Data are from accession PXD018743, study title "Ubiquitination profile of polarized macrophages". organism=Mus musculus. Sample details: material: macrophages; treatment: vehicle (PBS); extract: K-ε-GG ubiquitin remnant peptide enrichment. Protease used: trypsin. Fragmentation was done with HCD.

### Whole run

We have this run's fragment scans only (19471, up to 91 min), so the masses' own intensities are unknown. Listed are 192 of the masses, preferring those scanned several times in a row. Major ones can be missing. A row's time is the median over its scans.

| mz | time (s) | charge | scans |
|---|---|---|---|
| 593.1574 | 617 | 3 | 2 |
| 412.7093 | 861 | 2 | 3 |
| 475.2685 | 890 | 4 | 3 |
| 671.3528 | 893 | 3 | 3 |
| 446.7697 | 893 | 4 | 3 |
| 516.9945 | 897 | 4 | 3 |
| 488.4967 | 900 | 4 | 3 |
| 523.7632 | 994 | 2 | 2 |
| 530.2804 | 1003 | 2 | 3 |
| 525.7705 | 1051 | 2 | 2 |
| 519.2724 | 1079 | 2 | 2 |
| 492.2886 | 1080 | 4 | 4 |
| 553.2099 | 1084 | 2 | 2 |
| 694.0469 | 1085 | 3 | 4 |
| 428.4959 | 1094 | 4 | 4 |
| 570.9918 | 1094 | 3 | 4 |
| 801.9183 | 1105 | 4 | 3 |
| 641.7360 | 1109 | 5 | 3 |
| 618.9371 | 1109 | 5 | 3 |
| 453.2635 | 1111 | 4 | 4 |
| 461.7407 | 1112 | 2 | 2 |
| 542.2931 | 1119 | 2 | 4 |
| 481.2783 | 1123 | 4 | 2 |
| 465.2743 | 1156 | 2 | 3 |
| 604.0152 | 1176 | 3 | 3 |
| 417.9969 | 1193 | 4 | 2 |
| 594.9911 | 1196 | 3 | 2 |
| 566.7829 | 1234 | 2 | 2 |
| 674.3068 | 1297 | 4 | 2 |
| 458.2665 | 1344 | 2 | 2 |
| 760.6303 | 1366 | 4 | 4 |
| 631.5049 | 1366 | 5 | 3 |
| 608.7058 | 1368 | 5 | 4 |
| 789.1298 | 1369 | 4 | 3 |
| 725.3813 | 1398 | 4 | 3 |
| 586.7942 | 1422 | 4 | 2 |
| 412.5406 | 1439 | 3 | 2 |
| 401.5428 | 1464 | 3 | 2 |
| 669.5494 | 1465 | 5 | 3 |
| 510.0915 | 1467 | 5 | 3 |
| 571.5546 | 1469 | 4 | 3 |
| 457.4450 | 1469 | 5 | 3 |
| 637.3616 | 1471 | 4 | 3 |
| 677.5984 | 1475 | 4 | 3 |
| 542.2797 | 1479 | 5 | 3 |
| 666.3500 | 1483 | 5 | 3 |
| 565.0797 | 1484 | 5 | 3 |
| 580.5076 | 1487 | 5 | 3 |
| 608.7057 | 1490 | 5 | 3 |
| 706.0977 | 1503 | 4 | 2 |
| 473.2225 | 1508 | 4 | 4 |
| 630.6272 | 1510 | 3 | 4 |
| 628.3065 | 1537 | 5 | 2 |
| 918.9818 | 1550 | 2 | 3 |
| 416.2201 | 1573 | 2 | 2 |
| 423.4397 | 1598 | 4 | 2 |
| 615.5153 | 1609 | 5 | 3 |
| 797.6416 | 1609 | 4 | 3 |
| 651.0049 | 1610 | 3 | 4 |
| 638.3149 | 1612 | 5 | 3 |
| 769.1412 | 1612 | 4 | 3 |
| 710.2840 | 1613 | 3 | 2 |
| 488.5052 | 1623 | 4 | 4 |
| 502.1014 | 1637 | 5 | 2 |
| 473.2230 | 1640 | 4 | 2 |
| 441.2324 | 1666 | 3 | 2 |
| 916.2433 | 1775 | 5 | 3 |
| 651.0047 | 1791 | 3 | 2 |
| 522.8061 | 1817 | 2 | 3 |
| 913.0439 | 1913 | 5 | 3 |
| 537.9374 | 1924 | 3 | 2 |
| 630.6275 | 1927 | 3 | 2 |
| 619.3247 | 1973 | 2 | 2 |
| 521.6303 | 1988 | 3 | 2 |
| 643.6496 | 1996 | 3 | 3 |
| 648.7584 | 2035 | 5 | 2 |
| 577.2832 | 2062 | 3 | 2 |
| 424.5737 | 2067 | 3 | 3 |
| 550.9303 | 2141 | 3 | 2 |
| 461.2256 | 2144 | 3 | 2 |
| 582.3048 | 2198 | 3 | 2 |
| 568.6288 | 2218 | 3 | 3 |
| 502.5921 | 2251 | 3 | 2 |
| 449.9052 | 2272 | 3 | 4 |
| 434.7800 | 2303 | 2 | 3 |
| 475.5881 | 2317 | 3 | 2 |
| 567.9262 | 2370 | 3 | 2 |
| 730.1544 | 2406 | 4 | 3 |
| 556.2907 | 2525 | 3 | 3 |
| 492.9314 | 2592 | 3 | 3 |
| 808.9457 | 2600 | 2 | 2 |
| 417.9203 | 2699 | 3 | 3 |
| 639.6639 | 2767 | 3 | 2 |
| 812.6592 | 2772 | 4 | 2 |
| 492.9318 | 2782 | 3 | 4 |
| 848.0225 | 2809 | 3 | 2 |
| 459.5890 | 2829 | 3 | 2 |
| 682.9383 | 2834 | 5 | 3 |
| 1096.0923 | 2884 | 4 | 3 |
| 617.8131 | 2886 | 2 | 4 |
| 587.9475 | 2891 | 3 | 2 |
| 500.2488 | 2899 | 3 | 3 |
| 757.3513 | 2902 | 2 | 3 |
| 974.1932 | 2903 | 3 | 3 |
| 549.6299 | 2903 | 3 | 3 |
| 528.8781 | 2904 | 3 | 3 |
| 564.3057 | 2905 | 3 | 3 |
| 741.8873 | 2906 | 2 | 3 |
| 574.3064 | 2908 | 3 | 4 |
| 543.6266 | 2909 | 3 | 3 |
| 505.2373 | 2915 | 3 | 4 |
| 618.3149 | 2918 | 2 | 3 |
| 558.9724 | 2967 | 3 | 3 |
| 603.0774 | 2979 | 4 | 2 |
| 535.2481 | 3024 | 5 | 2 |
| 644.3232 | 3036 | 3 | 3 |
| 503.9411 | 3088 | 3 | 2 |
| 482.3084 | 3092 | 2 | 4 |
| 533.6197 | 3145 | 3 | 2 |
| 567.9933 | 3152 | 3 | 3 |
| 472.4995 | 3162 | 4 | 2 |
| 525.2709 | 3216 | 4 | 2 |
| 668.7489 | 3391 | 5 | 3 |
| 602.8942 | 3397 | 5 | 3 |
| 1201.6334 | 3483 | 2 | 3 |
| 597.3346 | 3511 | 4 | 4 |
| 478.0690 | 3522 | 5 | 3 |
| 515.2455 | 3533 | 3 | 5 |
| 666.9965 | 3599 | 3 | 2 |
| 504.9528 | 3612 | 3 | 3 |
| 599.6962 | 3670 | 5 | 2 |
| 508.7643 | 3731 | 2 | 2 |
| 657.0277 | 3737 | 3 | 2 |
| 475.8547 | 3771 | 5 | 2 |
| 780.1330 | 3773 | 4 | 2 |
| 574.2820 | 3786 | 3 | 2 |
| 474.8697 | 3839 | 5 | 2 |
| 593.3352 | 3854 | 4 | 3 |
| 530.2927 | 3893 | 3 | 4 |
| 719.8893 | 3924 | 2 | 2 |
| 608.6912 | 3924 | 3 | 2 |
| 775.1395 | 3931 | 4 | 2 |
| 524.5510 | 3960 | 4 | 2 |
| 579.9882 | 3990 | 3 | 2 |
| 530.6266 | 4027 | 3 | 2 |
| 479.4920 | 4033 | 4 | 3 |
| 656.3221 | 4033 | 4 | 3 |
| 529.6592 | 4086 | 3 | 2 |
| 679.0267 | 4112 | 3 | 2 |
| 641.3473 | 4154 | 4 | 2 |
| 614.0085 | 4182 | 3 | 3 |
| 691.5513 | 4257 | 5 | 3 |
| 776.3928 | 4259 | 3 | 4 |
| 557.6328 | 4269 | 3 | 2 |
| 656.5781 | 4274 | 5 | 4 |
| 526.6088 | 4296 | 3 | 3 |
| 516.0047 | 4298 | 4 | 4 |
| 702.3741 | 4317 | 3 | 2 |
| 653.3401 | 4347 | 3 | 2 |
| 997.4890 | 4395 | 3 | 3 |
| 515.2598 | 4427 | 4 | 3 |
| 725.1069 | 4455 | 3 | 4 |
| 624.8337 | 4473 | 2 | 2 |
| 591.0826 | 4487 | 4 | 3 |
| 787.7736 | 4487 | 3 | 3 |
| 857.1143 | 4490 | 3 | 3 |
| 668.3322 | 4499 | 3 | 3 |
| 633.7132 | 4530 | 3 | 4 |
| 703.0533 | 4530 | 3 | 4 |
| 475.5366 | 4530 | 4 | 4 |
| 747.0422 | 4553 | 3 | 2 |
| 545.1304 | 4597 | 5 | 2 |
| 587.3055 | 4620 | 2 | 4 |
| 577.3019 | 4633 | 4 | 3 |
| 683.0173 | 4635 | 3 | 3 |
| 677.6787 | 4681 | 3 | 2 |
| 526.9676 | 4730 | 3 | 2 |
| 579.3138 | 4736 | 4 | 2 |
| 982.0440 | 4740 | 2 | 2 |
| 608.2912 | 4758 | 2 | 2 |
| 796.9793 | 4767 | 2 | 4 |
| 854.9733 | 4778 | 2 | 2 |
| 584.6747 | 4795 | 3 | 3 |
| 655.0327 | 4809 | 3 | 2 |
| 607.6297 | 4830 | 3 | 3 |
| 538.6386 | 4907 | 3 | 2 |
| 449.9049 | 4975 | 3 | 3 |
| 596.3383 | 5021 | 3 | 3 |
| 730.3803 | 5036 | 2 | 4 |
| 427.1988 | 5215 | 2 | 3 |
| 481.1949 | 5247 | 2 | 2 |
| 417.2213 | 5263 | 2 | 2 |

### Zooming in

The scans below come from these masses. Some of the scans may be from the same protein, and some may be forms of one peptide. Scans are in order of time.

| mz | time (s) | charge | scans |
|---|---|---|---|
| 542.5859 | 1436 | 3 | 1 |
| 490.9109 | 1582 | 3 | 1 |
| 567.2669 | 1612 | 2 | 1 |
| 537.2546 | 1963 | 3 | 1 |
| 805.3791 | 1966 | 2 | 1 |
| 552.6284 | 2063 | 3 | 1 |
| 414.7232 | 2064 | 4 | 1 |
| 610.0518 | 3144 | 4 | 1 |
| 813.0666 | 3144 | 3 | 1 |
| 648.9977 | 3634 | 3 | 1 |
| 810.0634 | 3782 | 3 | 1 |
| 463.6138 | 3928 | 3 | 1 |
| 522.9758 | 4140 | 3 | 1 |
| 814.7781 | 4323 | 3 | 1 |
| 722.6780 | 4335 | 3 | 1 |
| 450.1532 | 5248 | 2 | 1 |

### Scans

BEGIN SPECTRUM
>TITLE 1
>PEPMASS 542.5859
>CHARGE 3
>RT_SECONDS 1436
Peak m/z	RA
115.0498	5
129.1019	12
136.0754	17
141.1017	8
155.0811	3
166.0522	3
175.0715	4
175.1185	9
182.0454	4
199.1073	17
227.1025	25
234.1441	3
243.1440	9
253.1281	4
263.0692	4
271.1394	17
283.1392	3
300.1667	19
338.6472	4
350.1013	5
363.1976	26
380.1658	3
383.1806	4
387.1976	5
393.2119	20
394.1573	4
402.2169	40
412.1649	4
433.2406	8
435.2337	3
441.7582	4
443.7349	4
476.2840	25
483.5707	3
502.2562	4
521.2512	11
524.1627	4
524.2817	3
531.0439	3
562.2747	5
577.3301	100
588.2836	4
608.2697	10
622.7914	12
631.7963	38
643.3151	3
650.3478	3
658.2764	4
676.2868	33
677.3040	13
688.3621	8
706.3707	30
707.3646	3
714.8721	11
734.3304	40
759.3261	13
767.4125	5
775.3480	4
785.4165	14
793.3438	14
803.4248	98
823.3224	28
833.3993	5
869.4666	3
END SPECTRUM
Match: GK[GG]SSSDM[Oxidation]PETITSR
Match confidence: 99%
Lower-ranked matches: none close
From: Signal peptide peptidase (Hm13, Q9D8V0)
Assignments:
175.12 → y1
363.20 → y3
476.28 → y4
577.33 → y5
706.37 → y6
803.42 → y7
402.22 → y7(2+)
300.17 → b2
387.20 → b3
676.29 → b6
338.65 → b6(2+)
823.32 → b7
412.16 → b7(2+)
688.36 → y6-18
785.42 → y7-18
393.21 → y7-18(2+)
283.14 → b2-17
658.28 → b6-18
759.33 → b7-64
521.25 → precursor-64(3+)
175.07 → internal SS
199.11 → internal PE-28
227.10 → internal PE
263.07 → internal DM[Oxidation]
350.10 → internal SDM[Oxidation]

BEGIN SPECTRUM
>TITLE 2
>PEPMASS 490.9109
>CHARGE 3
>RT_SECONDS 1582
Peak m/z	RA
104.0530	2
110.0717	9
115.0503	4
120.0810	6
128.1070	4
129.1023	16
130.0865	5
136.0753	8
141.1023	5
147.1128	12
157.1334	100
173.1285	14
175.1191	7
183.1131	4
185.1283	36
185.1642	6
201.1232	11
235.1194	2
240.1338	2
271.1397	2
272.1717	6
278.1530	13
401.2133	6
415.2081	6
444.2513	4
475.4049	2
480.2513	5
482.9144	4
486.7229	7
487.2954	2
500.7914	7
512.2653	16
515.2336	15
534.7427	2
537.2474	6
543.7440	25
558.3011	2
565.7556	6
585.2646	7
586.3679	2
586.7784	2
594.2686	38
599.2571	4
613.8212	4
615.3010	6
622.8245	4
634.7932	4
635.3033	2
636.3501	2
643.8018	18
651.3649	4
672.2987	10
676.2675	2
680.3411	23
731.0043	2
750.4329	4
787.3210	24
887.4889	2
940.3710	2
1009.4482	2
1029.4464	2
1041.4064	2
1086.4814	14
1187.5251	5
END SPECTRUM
Match: AIVTGK[GG]DC[Carbamidomethyl]PHMK
Match confidence: 99%
Lower-ranked matches: none close
From: Engulfment and cell motility protein 2 (Elmo2, Q8BHL5)
Assignments:
147.11 → y1
278.15 → y2
415.21 → y3
512.27 → y4
672.30 → y5
787.32 → y6
515.23 → y7(2+)
1086.48 → y8
543.74 → y8(2+)
1187.53 → y9
594.27 → y9(2+)
643.80 → y10(2+)
185.13 → b2
129.10 → y1-18
130.09 → y1-17
534.74 → y8-18(2+)
585.26 → y9-18(2+)
634.79 → y10-18(2+)
157.13 → a2
173.13 → internal VT-28
183.11 → internal VT-18
201.12 → internal VT
235.12 → internal PH
401.21 → internal TGK[GG]
104.05 → Imm-M
110.07 → Imm-H

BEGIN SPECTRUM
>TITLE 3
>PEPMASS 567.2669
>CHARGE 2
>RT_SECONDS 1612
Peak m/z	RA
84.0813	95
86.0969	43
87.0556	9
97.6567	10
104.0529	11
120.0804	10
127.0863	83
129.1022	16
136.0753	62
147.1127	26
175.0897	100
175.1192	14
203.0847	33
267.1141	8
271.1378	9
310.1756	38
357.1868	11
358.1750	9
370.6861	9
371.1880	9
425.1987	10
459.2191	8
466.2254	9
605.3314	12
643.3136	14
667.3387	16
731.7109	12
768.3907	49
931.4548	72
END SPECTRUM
Match: AMYTK[GG]DYK
Match confidence: 99%
Lower-ranked matches: none close
From: Engulfment and cell motility protein 2 (Elmo2, Q8BHL5)
Assignments:
147.11 → y1
310.18 → y2
425.20 → y3
667.34 → y4
768.39 → y5
931.45 → y6
466.23 → y6(2+)
203.08 → b2
129.10 → y1-18
175.09 → a2
459.22 → internal TK[GG]D
84.08 → Imm-K-17
104.05 → Imm-M
136.08 → Imm-Y

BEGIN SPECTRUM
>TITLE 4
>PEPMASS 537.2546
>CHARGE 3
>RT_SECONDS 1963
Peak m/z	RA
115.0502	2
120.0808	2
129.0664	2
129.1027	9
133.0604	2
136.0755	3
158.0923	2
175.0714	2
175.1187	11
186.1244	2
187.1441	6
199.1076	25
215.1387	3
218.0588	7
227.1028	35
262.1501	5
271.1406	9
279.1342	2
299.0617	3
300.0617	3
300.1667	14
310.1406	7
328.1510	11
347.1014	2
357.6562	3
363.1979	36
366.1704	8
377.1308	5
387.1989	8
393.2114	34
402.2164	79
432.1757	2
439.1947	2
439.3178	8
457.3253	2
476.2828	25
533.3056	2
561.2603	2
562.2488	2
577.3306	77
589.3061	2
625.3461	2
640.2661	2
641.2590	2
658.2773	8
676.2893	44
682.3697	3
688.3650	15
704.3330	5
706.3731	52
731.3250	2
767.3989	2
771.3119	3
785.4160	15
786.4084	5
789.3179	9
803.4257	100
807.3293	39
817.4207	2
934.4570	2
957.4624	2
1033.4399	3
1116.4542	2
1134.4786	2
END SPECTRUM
Compared with scan 1, this peptide measures about 15.99 Da lighter. Recurring here: scan 1's b6, y1, y3, y4, y5, y6, y7 and y7(2+). Moved by the same mass: scan 1's b7 to 807.33.
Match: GK[GG]SSSDMPETITSR
Match confidence: 99%
Lower-ranked matches: none close
From: Signal peptide peptidase (Hm13, Q9D8V0)
Assignments:
175.12 → y1
262.15 → y2
363.20 → y3
476.28 → y4
577.33 → y5
706.37 → y6
803.43 → y7
402.22 → y7(2+)
300.17 → b2
387.20 → b3
561.26 → b5
676.29 → b6
807.33 → b7
1134.48 → b10
158.09 → y1-17
688.37 → y6-18
785.42 → y7-18
393.21 → y7-18(2+)
658.28 → b6-18
789.32 → b7-18
1116.45 → b10-18
175.07 → internal SS
187.14 → internal TI-28
199.11 → internal PE-28
215.14 → internal TI
227.10 → internal PE
310.14 → internal PET-18
328.15 → internal PET
377.13 → internal SSSD

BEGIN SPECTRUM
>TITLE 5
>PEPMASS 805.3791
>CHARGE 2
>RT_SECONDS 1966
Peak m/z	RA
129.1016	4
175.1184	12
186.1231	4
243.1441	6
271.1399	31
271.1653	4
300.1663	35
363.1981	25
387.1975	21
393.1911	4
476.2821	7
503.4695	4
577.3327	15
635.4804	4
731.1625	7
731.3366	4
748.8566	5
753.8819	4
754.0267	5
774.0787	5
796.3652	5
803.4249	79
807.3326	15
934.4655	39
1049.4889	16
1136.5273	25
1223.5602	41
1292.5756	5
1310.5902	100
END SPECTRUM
Same neutral mass as scan 4, in a different charge state and at about the same time. Shared peaks include that scan's b2, b3, b7, y1, y3, y4, y5 and y7.
Match: GK[GG]SSSDMPETITSR
Match confidence: 99%
Lower-ranked matches: none close
From: Signal peptide peptidase (Hm13, Q9D8V0)
Assignments:
175.12 → y1
363.20 → y3
476.28 → y4
577.33 → y5
803.42 → y7
934.47 → y8
1049.49 → y9
1136.53 → y10
1223.56 → y11
1310.59 → y12
300.17 → b2
387.20 → b3
807.33 → b7
1292.58 → y12-18
796.37 → precursor-18(2+)

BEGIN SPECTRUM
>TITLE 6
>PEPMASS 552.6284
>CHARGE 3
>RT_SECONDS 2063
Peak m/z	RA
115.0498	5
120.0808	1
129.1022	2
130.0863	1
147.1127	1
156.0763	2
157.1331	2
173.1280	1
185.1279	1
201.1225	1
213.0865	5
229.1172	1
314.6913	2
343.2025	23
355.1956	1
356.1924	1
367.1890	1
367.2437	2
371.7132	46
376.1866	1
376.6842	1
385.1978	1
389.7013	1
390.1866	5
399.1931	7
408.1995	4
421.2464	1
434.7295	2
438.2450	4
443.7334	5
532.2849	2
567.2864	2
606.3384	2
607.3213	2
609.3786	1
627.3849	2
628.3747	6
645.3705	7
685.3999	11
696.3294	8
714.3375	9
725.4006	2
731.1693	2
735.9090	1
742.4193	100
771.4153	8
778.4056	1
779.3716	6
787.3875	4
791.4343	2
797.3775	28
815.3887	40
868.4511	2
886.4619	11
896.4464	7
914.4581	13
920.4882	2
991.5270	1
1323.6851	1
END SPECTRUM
Match: EGIREETVPLRK[GG]D
Match confidence: 99%
Lower-ranked matches: none close
From: Proteasome subunit beta type-1 (Psmb1, O09061)
Assignments:
376.19 → y2
532.28 → y3
645.37 → y4
742.42 → y5
371.71 → y5(2+)
421.25 → y6(2+)
714.34 → b6
815.39 → b7
408.20 → b7(2+)
914.46 → b8
725.40 → y5-17
438.25 → b4-18
567.29 → b5-18
696.33 → b6-18
797.38 → b7-18
399.19 → b7-18(2+)
896.45 → b8-18
886.46 → a8
173.13 → internal TV-28
201.12 → internal TV
367.24 → internal PLR
609.38 → internal PLRK[GG]

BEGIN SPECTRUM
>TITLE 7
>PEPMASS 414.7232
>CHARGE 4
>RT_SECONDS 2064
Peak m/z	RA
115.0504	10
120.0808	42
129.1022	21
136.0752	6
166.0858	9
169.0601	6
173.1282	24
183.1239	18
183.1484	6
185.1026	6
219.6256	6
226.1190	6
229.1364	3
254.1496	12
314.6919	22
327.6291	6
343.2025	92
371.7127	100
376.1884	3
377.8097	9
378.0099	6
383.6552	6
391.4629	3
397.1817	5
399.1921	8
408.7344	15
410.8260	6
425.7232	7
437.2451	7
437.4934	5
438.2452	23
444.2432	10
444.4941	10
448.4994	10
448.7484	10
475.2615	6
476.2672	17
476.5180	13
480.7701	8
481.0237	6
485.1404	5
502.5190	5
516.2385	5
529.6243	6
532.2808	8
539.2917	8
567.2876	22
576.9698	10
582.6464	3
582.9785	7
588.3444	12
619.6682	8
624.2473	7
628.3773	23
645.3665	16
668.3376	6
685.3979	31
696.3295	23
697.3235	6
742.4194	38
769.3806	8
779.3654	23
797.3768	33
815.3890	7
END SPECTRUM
Same neutral mass as scan 6, at another charge and at about the same time. Recurring here: scan 6's b7, y3, y4, y5 and y5(2+).
Match: EGIREETVPLRK[GG]D
Match confidence: 90%
Lower-ranked matches: none close
From: Proteasome subunit beta type-1 (Psmb1, O09061)
Assignments:
532.28 → y3
645.37 → y4
742.42 → y5
371.71 → y5(2+)
815.39 → b7
169.06 → b2-18
438.25 → b4-18
219.63 → b4-18(2+)
567.29 → b5-18
696.33 → b6-18
797.38 → b7-18
399.19 → b7-18(2+)
516.24 → internal REET

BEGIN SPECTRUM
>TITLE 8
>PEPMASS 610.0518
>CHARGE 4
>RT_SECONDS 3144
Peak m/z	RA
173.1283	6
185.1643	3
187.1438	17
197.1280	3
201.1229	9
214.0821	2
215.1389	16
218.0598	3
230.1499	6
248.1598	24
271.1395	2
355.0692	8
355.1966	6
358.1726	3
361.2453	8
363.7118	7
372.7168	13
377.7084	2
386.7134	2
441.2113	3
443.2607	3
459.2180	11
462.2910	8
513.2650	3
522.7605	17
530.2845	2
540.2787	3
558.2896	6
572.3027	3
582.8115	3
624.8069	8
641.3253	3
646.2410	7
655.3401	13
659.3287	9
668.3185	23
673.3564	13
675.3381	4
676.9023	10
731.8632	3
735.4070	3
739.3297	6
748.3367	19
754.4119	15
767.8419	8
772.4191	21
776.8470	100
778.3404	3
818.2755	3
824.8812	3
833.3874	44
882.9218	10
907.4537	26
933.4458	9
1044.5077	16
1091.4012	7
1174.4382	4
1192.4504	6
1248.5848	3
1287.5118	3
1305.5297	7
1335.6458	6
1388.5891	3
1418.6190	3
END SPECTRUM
Match: LTDK[GG]TVIGC[Carbamidomethyl]SGFHGDC[Carbamidomethyl]LTLTK
Match confidence: 99%
Lower-ranked matches: none close
From: Proteasome subunit beta type-1 (Psmb1, O09061)
Assignments:
248.16 → y2
361.25 → y3
462.29 → y4
735.41 → y6
907.45 → y8
1044.51 → y9
522.76 → y9(2+)
624.81 → y11(2+)
1335.65 → y12
668.32 → y12(2+)
748.34 → y13(2+)
776.85 → y14(2+)
833.39 → y15(2+)
882.92 → y16(2+)
933.45 → y17(2+)
215.14 → b2
572.30 → b4
673.36 → b5
772.42 → b6
386.71 → b6(2+)
230.15 → y2-18
739.33 → y13-18(2+)
767.84 → y14-18(2+)
824.88 → y15-17(2+)
197.13 → b2-18
655.34 → b5-18
754.41 → b6-18
377.71 → b6-18(2+)
187.14 → a2
173.13 → internal TV-28
201.12 → internal TV
218.06 → internal GC[Carbamidomethyl]
358.17 → internal DK[GG]
441.21 → internal TDK[GG]-18
443.26 → internal K[GG]TV
459.22 → internal TDK[GG]
558.29 → internal DK[GG]TV

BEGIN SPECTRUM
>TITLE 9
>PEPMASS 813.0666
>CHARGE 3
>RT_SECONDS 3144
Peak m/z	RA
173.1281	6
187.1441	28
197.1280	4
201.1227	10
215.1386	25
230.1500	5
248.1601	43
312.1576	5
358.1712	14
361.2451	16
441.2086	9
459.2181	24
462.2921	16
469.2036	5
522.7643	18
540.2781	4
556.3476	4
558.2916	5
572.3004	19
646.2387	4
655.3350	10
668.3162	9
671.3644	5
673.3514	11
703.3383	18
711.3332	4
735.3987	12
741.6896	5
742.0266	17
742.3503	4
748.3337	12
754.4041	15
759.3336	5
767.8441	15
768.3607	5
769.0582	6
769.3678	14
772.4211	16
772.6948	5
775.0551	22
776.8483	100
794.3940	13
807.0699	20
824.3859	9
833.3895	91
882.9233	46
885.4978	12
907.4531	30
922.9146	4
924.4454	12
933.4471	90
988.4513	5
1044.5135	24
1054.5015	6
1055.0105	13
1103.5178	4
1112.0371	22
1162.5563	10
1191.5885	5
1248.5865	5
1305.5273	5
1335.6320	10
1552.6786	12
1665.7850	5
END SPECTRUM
Same neutral mass as scan 8, in a different charge state and at about the same time. Recurring here: that scan's y9(2+), y12, y12(2+), y13(2+), y14(2+), y15(2+), y16(2+) and y17(2+).
Match: LTDK[GG]TVIGC[Carbamidomethyl]SGFHGDC[Carbamidomethyl]LTLTK
Match confidence: 99%
Lower-ranked matches: none close
From: Proteasome subunit beta type-1 (Psmb1, O09061)
Assignments:
248.16 → y2
361.25 → y3
462.29 → y4
735.40 → y6
907.45 → y8
1044.51 → y9
522.76 → y9(2+)
1191.59 → y10
1248.59 → y11
1335.63 → y12
668.32 → y12(2+)
748.33 → y13(2+)
1552.68 → y14
776.85 → y14(2+)
1665.79 → y15
833.39 → y15(2+)
882.92 → y16(2+)
933.45 → y17(2+)
1054.50 → y18(2+)
1112.04 → y19(2+)
741.69 → y19(3+)
1162.56 → y20(2+)
215.14 → b2
572.30 → b4
673.35 → b5
772.42 → b6
885.50 → b7
794.39 → b14(2+)
988.45 → b17(2+)
230.15 → y2-18
767.84 → y14-18(2+)
824.39 → y15-18(2+)
924.45 → y17-18(2+)
1103.52 → y19-17(2+)
197.13 → b2-18
312.16 → b3-18
655.34 → b5-18
754.40 → b6-18
922.91 → b16-18(2+)
187.14 → a2
807.07 → precursor-18(3+)
173.13 → internal TV-28
201.12 → internal TV
358.17 → internal DK[GG]
441.21 → internal TDK[GG]-18
459.22 → internal TDK[GG]
556.35 → internal K[GG]TVI
558.29 → internal DK[GG]TV
1055.01 → y18(2+) M+1

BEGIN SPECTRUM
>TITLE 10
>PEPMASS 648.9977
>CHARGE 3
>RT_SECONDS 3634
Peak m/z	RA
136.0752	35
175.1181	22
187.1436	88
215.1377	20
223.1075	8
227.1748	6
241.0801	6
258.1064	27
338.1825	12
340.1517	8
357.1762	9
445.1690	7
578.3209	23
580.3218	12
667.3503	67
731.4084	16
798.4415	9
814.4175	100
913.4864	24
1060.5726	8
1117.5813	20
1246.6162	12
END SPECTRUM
Match: TLQEVQEGFVFSK[GG]YR
Match confidence: 99%
Lower-ranked matches: none close
From: Lysosomal-trafficking regulator (Lyst, P97412)
Assignments:
175.12 → y1
338.18 → y2
580.32 → y3
667.35 → y4
814.42 → y5
913.49 → y6
1117.58 → y8
1246.62 → y9
215.14 → b2
187.14 → a2
258.11 → internal QE
357.18 → internal QEV
136.08 → Imm-Y

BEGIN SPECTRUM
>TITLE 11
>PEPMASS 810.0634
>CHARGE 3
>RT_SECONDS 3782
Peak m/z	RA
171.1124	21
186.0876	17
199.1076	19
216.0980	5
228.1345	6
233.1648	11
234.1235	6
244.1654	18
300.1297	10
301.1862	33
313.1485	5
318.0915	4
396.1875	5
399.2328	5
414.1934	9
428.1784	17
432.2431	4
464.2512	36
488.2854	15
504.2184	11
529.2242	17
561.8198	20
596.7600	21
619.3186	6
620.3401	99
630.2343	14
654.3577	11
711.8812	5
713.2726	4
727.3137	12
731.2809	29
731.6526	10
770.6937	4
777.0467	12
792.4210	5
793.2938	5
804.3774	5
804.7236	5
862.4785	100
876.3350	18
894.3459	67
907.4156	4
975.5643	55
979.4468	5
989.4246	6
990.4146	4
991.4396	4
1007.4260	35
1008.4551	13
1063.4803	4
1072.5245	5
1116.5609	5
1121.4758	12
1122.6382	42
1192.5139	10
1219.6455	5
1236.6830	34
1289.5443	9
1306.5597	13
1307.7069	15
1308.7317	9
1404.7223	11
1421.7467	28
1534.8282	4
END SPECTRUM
Match: TPSQDSDYINANFIK[GG]GVYGPK
Match confidence: 99%
Lower-ranked matches: none close
From: Tyrosine-protein phosphatase non-receptor type 12 (Ptpn12, P35831)
Assignments:
244.17 → y2
301.19 → y3
464.25 → y4
620.34 → y6
862.48 → y7
975.56 → y8
488.29 → y8(2+)
1122.64 → y9
561.82 → y9(2+)
1236.68 → y10
1307.71 → y11
654.36 → y11(2+)
1421.75 → y12
1534.83 → y13
199.11 → b2
414.19 → b4
529.22 → b5
731.28 → b7
894.35 → b8
1007.43 → b9
1121.48 → b10
1192.51 → b11
1306.56 → b12
1219.65 → y10-17
1404.72 → y12-17
396.19 → b4-18
713.27 → b7-18
876.34 → b8-18
989.42 → b9-18
990.41 → b9-17
1289.54 → b12-17
171.11 → a2
804.38 → precursor-17(3+)
186.09 → internal NA
216.10 → internal SQ
228.13 → internal IN
300.13 → internal NAN
313.15 → internal PSQ
318.09 → internal DSD
399.23 → internal K[GG]GV
428.18 → internal PSQD
630.23 → internal PSQDSD

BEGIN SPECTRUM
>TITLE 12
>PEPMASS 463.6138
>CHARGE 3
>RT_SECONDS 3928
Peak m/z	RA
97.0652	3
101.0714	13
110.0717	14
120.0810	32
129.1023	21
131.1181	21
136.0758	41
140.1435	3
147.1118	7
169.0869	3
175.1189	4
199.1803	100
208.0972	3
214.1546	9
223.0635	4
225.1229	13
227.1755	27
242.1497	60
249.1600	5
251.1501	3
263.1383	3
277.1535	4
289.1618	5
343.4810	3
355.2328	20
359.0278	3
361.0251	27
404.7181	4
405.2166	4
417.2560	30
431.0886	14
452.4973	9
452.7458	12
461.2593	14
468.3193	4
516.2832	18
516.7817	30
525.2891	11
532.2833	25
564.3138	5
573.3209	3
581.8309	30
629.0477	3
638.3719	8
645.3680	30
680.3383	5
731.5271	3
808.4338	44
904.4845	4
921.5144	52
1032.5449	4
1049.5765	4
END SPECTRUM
Match: LLLQLYLDNRK
Match confidence: 99%
Lower-ranked matches: none close
From: COMM domain-containing protein 2 (Commd2, Q8BXC6)
Assignments:
147.11 → y1
417.26 → y3
532.28 → y4
645.37 → y5
808.43 → y6
404.72 → y6(2+)
921.51 → y7
461.26 → y7(2+)
1049.58 → y8
525.29 → y8(2+)
581.83 → y9(2+)
638.37 → y10(2+)
227.18 → b2
468.32 → b4
129.10 → y1-18
904.48 → y7-17
452.75 → y7-17(2+)
1032.54 → y8-17
516.28 → y8-18(2+)
516.78 → y8-17(2+)
573.32 → y9-17(2+)
199.18 → a2
214.15 → internal LQ-28
242.15 → internal LQ
249.16 → internal LY-28
277.15 → internal LY
355.23 → internal LLQ
101.07 → Imm-Q
136.08 → Imm-Y

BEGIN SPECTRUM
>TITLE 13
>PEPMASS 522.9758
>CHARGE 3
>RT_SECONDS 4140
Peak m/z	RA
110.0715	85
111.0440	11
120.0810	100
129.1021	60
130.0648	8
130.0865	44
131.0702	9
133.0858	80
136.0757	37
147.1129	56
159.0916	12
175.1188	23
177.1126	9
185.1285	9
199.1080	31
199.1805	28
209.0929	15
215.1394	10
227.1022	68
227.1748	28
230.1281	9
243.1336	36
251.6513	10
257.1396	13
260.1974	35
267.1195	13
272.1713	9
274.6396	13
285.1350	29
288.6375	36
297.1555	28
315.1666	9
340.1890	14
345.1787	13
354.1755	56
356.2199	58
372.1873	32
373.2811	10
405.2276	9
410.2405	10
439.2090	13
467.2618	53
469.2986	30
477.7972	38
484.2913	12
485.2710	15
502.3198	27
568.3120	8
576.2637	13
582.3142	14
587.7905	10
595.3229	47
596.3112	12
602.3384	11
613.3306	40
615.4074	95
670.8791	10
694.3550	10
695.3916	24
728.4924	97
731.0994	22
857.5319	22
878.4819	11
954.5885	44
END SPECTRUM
Match: EK[GG]IQPEILELIK
Match confidence: 99%
Lower-ranked matches: none close
From: Engulfment and cell motility protein 2 (Elmo2, Q8BHL5) (or a close relative)
Assignments:
147.11 → y1
260.20 → y2
373.28 → y3
502.32 → y4
615.41 → y5
728.49 → y6
857.53 → y7
954.59 → y8
477.80 → y8(2+)
372.19 → b2
485.27 → b3
613.33 → b4
129.10 → y1-18
130.09 → y1-17
354.18 → b2-18
467.26 → b3-18
595.32 → b4-18
340.19 → internal PEI
356.22 → internal EIL
469.30 → internal ILEL
484.29 → internal K[GG]IQ
582.31 → internal PEILE

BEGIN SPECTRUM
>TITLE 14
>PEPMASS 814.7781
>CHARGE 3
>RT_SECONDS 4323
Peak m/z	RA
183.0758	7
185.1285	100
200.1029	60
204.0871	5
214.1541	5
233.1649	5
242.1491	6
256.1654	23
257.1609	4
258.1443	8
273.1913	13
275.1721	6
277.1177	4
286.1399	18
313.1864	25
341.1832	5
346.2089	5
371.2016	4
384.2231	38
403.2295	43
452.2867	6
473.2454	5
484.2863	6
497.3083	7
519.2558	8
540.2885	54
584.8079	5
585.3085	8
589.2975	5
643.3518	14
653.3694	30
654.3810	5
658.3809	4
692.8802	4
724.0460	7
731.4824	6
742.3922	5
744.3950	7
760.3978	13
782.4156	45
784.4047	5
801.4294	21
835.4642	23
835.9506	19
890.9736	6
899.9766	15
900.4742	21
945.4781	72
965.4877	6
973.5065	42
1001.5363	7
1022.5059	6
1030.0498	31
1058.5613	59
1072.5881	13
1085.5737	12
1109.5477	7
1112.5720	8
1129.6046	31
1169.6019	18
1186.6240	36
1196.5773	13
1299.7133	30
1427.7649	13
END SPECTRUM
Match: AIAQLFEK[GG]QLQLYEIHGAQK
Match confidence: 99%
Lower-ranked matches: none close
From: Tyrosine-protein phosphatase non-receptor type 12 (Ptpn12, P35831)
Assignments:
275.17 → y2
346.21 → y3
403.23 → y4
540.29 → y5
653.37 → y6
782.42 → y7
945.48 → y8
473.25 → y8(2+)
1058.56 → y9
1186.62 → y10
1299.71 → y11
1427.76 → y12
835.46 → y13(2+)
899.98 → y14(2+)
973.51 → y15(2+)
1030.05 → y16(2+)
1129.60 → y18(2+)
185.13 → b2
256.17 → b3
384.22 → b4
497.31 → b5
692.88 → b11(2+)
257.16 → y2-18
258.14 → y2-17
1169.60 → y10-17
584.81 → y10-18(2+)
585.31 → y10-17(2+)
890.97 → y14-18(2+)
1085.57 → y17-17(2+)
200.10 → internal AQ
214.15 → internal QL-28
242.15 → internal QL
277.12 → internal FE
313.19 → internal IAQ
371.20 → internal K[GG]Q
484.29 → internal K[GG]QL
519.26 → internal FEK[GG]
900.47 → y14(2+) M+1

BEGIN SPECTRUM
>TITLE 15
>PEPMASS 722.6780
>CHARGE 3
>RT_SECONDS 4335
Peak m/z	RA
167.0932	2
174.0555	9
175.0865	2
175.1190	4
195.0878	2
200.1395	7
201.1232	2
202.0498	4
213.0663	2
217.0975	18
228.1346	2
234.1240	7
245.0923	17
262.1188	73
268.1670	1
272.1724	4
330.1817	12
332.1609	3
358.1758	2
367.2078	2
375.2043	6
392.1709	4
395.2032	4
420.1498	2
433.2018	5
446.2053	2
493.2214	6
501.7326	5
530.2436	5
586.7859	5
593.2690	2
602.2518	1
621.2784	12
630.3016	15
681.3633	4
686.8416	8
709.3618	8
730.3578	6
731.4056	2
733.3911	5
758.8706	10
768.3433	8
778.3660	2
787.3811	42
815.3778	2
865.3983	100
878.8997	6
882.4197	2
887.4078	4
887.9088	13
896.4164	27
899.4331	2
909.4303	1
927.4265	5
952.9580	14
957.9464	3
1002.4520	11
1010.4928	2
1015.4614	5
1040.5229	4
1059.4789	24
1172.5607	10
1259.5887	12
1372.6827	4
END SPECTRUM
Match: FNIW[Dioxidation]GGSLSLGHPFGATGC[Carbamidomethyl]R
Match confidence: 90%
Lower-ranked matches: none close
From: Trifunctional enzyme subunit beta, mitochondrial (Hadhb, Q99JY0)
Assignments:
175.12 → y1
392.17 → y3
493.22 → y4
621.28 → y6
768.34 → y7
865.40 → y8
433.20 → y8(2+)
1002.45 → y9
501.73 → y9(2+)
1059.48 → y10
530.24 → y10(2+)
1172.56 → y11
586.79 → y11(2+)
1259.59 → y12
630.30 → y12(2+)
1372.68 → y13
686.84 → y13(2+)
730.36 → y14(2+)
758.87 → y15(2+)
787.38 → y16(2+)
896.42 → y17(2+)
952.96 → y18(2+)
262.12 → b2
375.20 → b3
593.27 → b4
887.41 → y17-18(2+)
887.91 → y17-17(2+)
245.09 → b2-17
358.18 → b3-17
234.12 → a2
167.09 → internal GH-28
195.09 → internal GH
200.14 → internal NI-28
201.12 → internal SL
228.13 → internal NI
332.16 → internal IW[Dioxidation]
395.20 → internal SLGH
420.15 → internal W[Dioxidation]GGS
446.21 → internal NIW[Dioxidation]

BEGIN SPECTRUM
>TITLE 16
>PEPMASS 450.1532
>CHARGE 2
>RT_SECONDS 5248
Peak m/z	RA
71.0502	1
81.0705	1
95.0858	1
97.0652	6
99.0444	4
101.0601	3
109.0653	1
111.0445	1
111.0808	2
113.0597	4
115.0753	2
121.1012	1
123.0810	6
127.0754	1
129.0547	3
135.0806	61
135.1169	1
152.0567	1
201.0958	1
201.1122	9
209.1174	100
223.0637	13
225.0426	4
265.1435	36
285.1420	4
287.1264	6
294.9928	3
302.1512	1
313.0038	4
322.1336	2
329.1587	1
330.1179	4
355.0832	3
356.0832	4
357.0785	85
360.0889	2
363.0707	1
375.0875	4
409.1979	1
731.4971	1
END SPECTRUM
Match: unassigned

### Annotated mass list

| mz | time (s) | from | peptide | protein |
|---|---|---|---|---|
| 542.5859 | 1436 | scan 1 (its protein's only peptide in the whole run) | GK[GG]SSSDM[Oxidation]PETITSR | Hm13 (rests on one peptide) |
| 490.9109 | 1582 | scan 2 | AIVTGK[GG]DC[Carbamidomethyl]PHMK | Elmo2 |
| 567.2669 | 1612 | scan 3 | AMYTK[GG]DYK | Elmo2 |
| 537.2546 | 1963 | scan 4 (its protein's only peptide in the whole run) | GK[GG]SSSDMPETITSR | Hm13 (rests on one peptide) |
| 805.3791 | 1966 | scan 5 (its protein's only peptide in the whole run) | GK[GG]SSSDMPETITSR | Hm13 (rests on one peptide) |
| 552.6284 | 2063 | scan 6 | EGIREETVPLRK[GG]D | Psmb1 |
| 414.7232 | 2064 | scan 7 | EGIREETVPLRK[GG]D | Psmb1 |
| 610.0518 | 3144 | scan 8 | LTDK[GG]TVIGC[Carbamidomethyl]SGFHGDC[Carbamidomethyl]LTLTK | Psmb1 |
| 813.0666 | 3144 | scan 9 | LTDK[GG]TVIGC[Carbamidomethyl]SGFHGDC[Carbamidomethyl]LTLTK | Psmb1 |
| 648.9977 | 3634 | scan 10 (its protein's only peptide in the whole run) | TLQEVQEGFVFSK[GG]YR | Lyst (rests on one peptide) |
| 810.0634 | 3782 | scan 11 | TPSQDSDYINANFIK[GG]GVYGPK | Ptpn12 |
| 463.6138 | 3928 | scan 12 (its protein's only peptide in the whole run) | LLLQLYLDNRK | Commd2 (rests on one peptide) |
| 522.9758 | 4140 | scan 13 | EK[GG]IQPEILELIK | Elmo2 (or a close relative) |
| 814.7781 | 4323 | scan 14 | AIAQLFEK[GG]QLQLYEIHGAQK | Ptpn12 |
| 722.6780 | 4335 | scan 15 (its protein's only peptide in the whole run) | FNIW[Dioxidation]GGSLSLGHPFGATGC[Carbamidomethyl]R | Hadhb (rests on one peptide) |
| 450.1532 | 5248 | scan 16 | unknown | - |

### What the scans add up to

- Scans 2, 3 and 13: 3 peptides of Engulfment and cell motility protein 2 (Elmo2, Q8BHL5). These scans cover residues 355-362, 543-554 and 620-631 of its 732 residues. 1 of the peptides could also come from a close relative.
- Scans 6, 7, 8 and 9: 2 peptides of Proteasome subunit beta type-1 (Psmb1, O09061). These scans cover residues 73-93 and 228-240 of its 240 residues.
- Scans 11 and 14: 2 peptides of Tyrosine-protein phosphatase non-receptor type 12 (Ptpn12, P35831). These scans cover residues 81-101 and 289-308 of its 775 residues.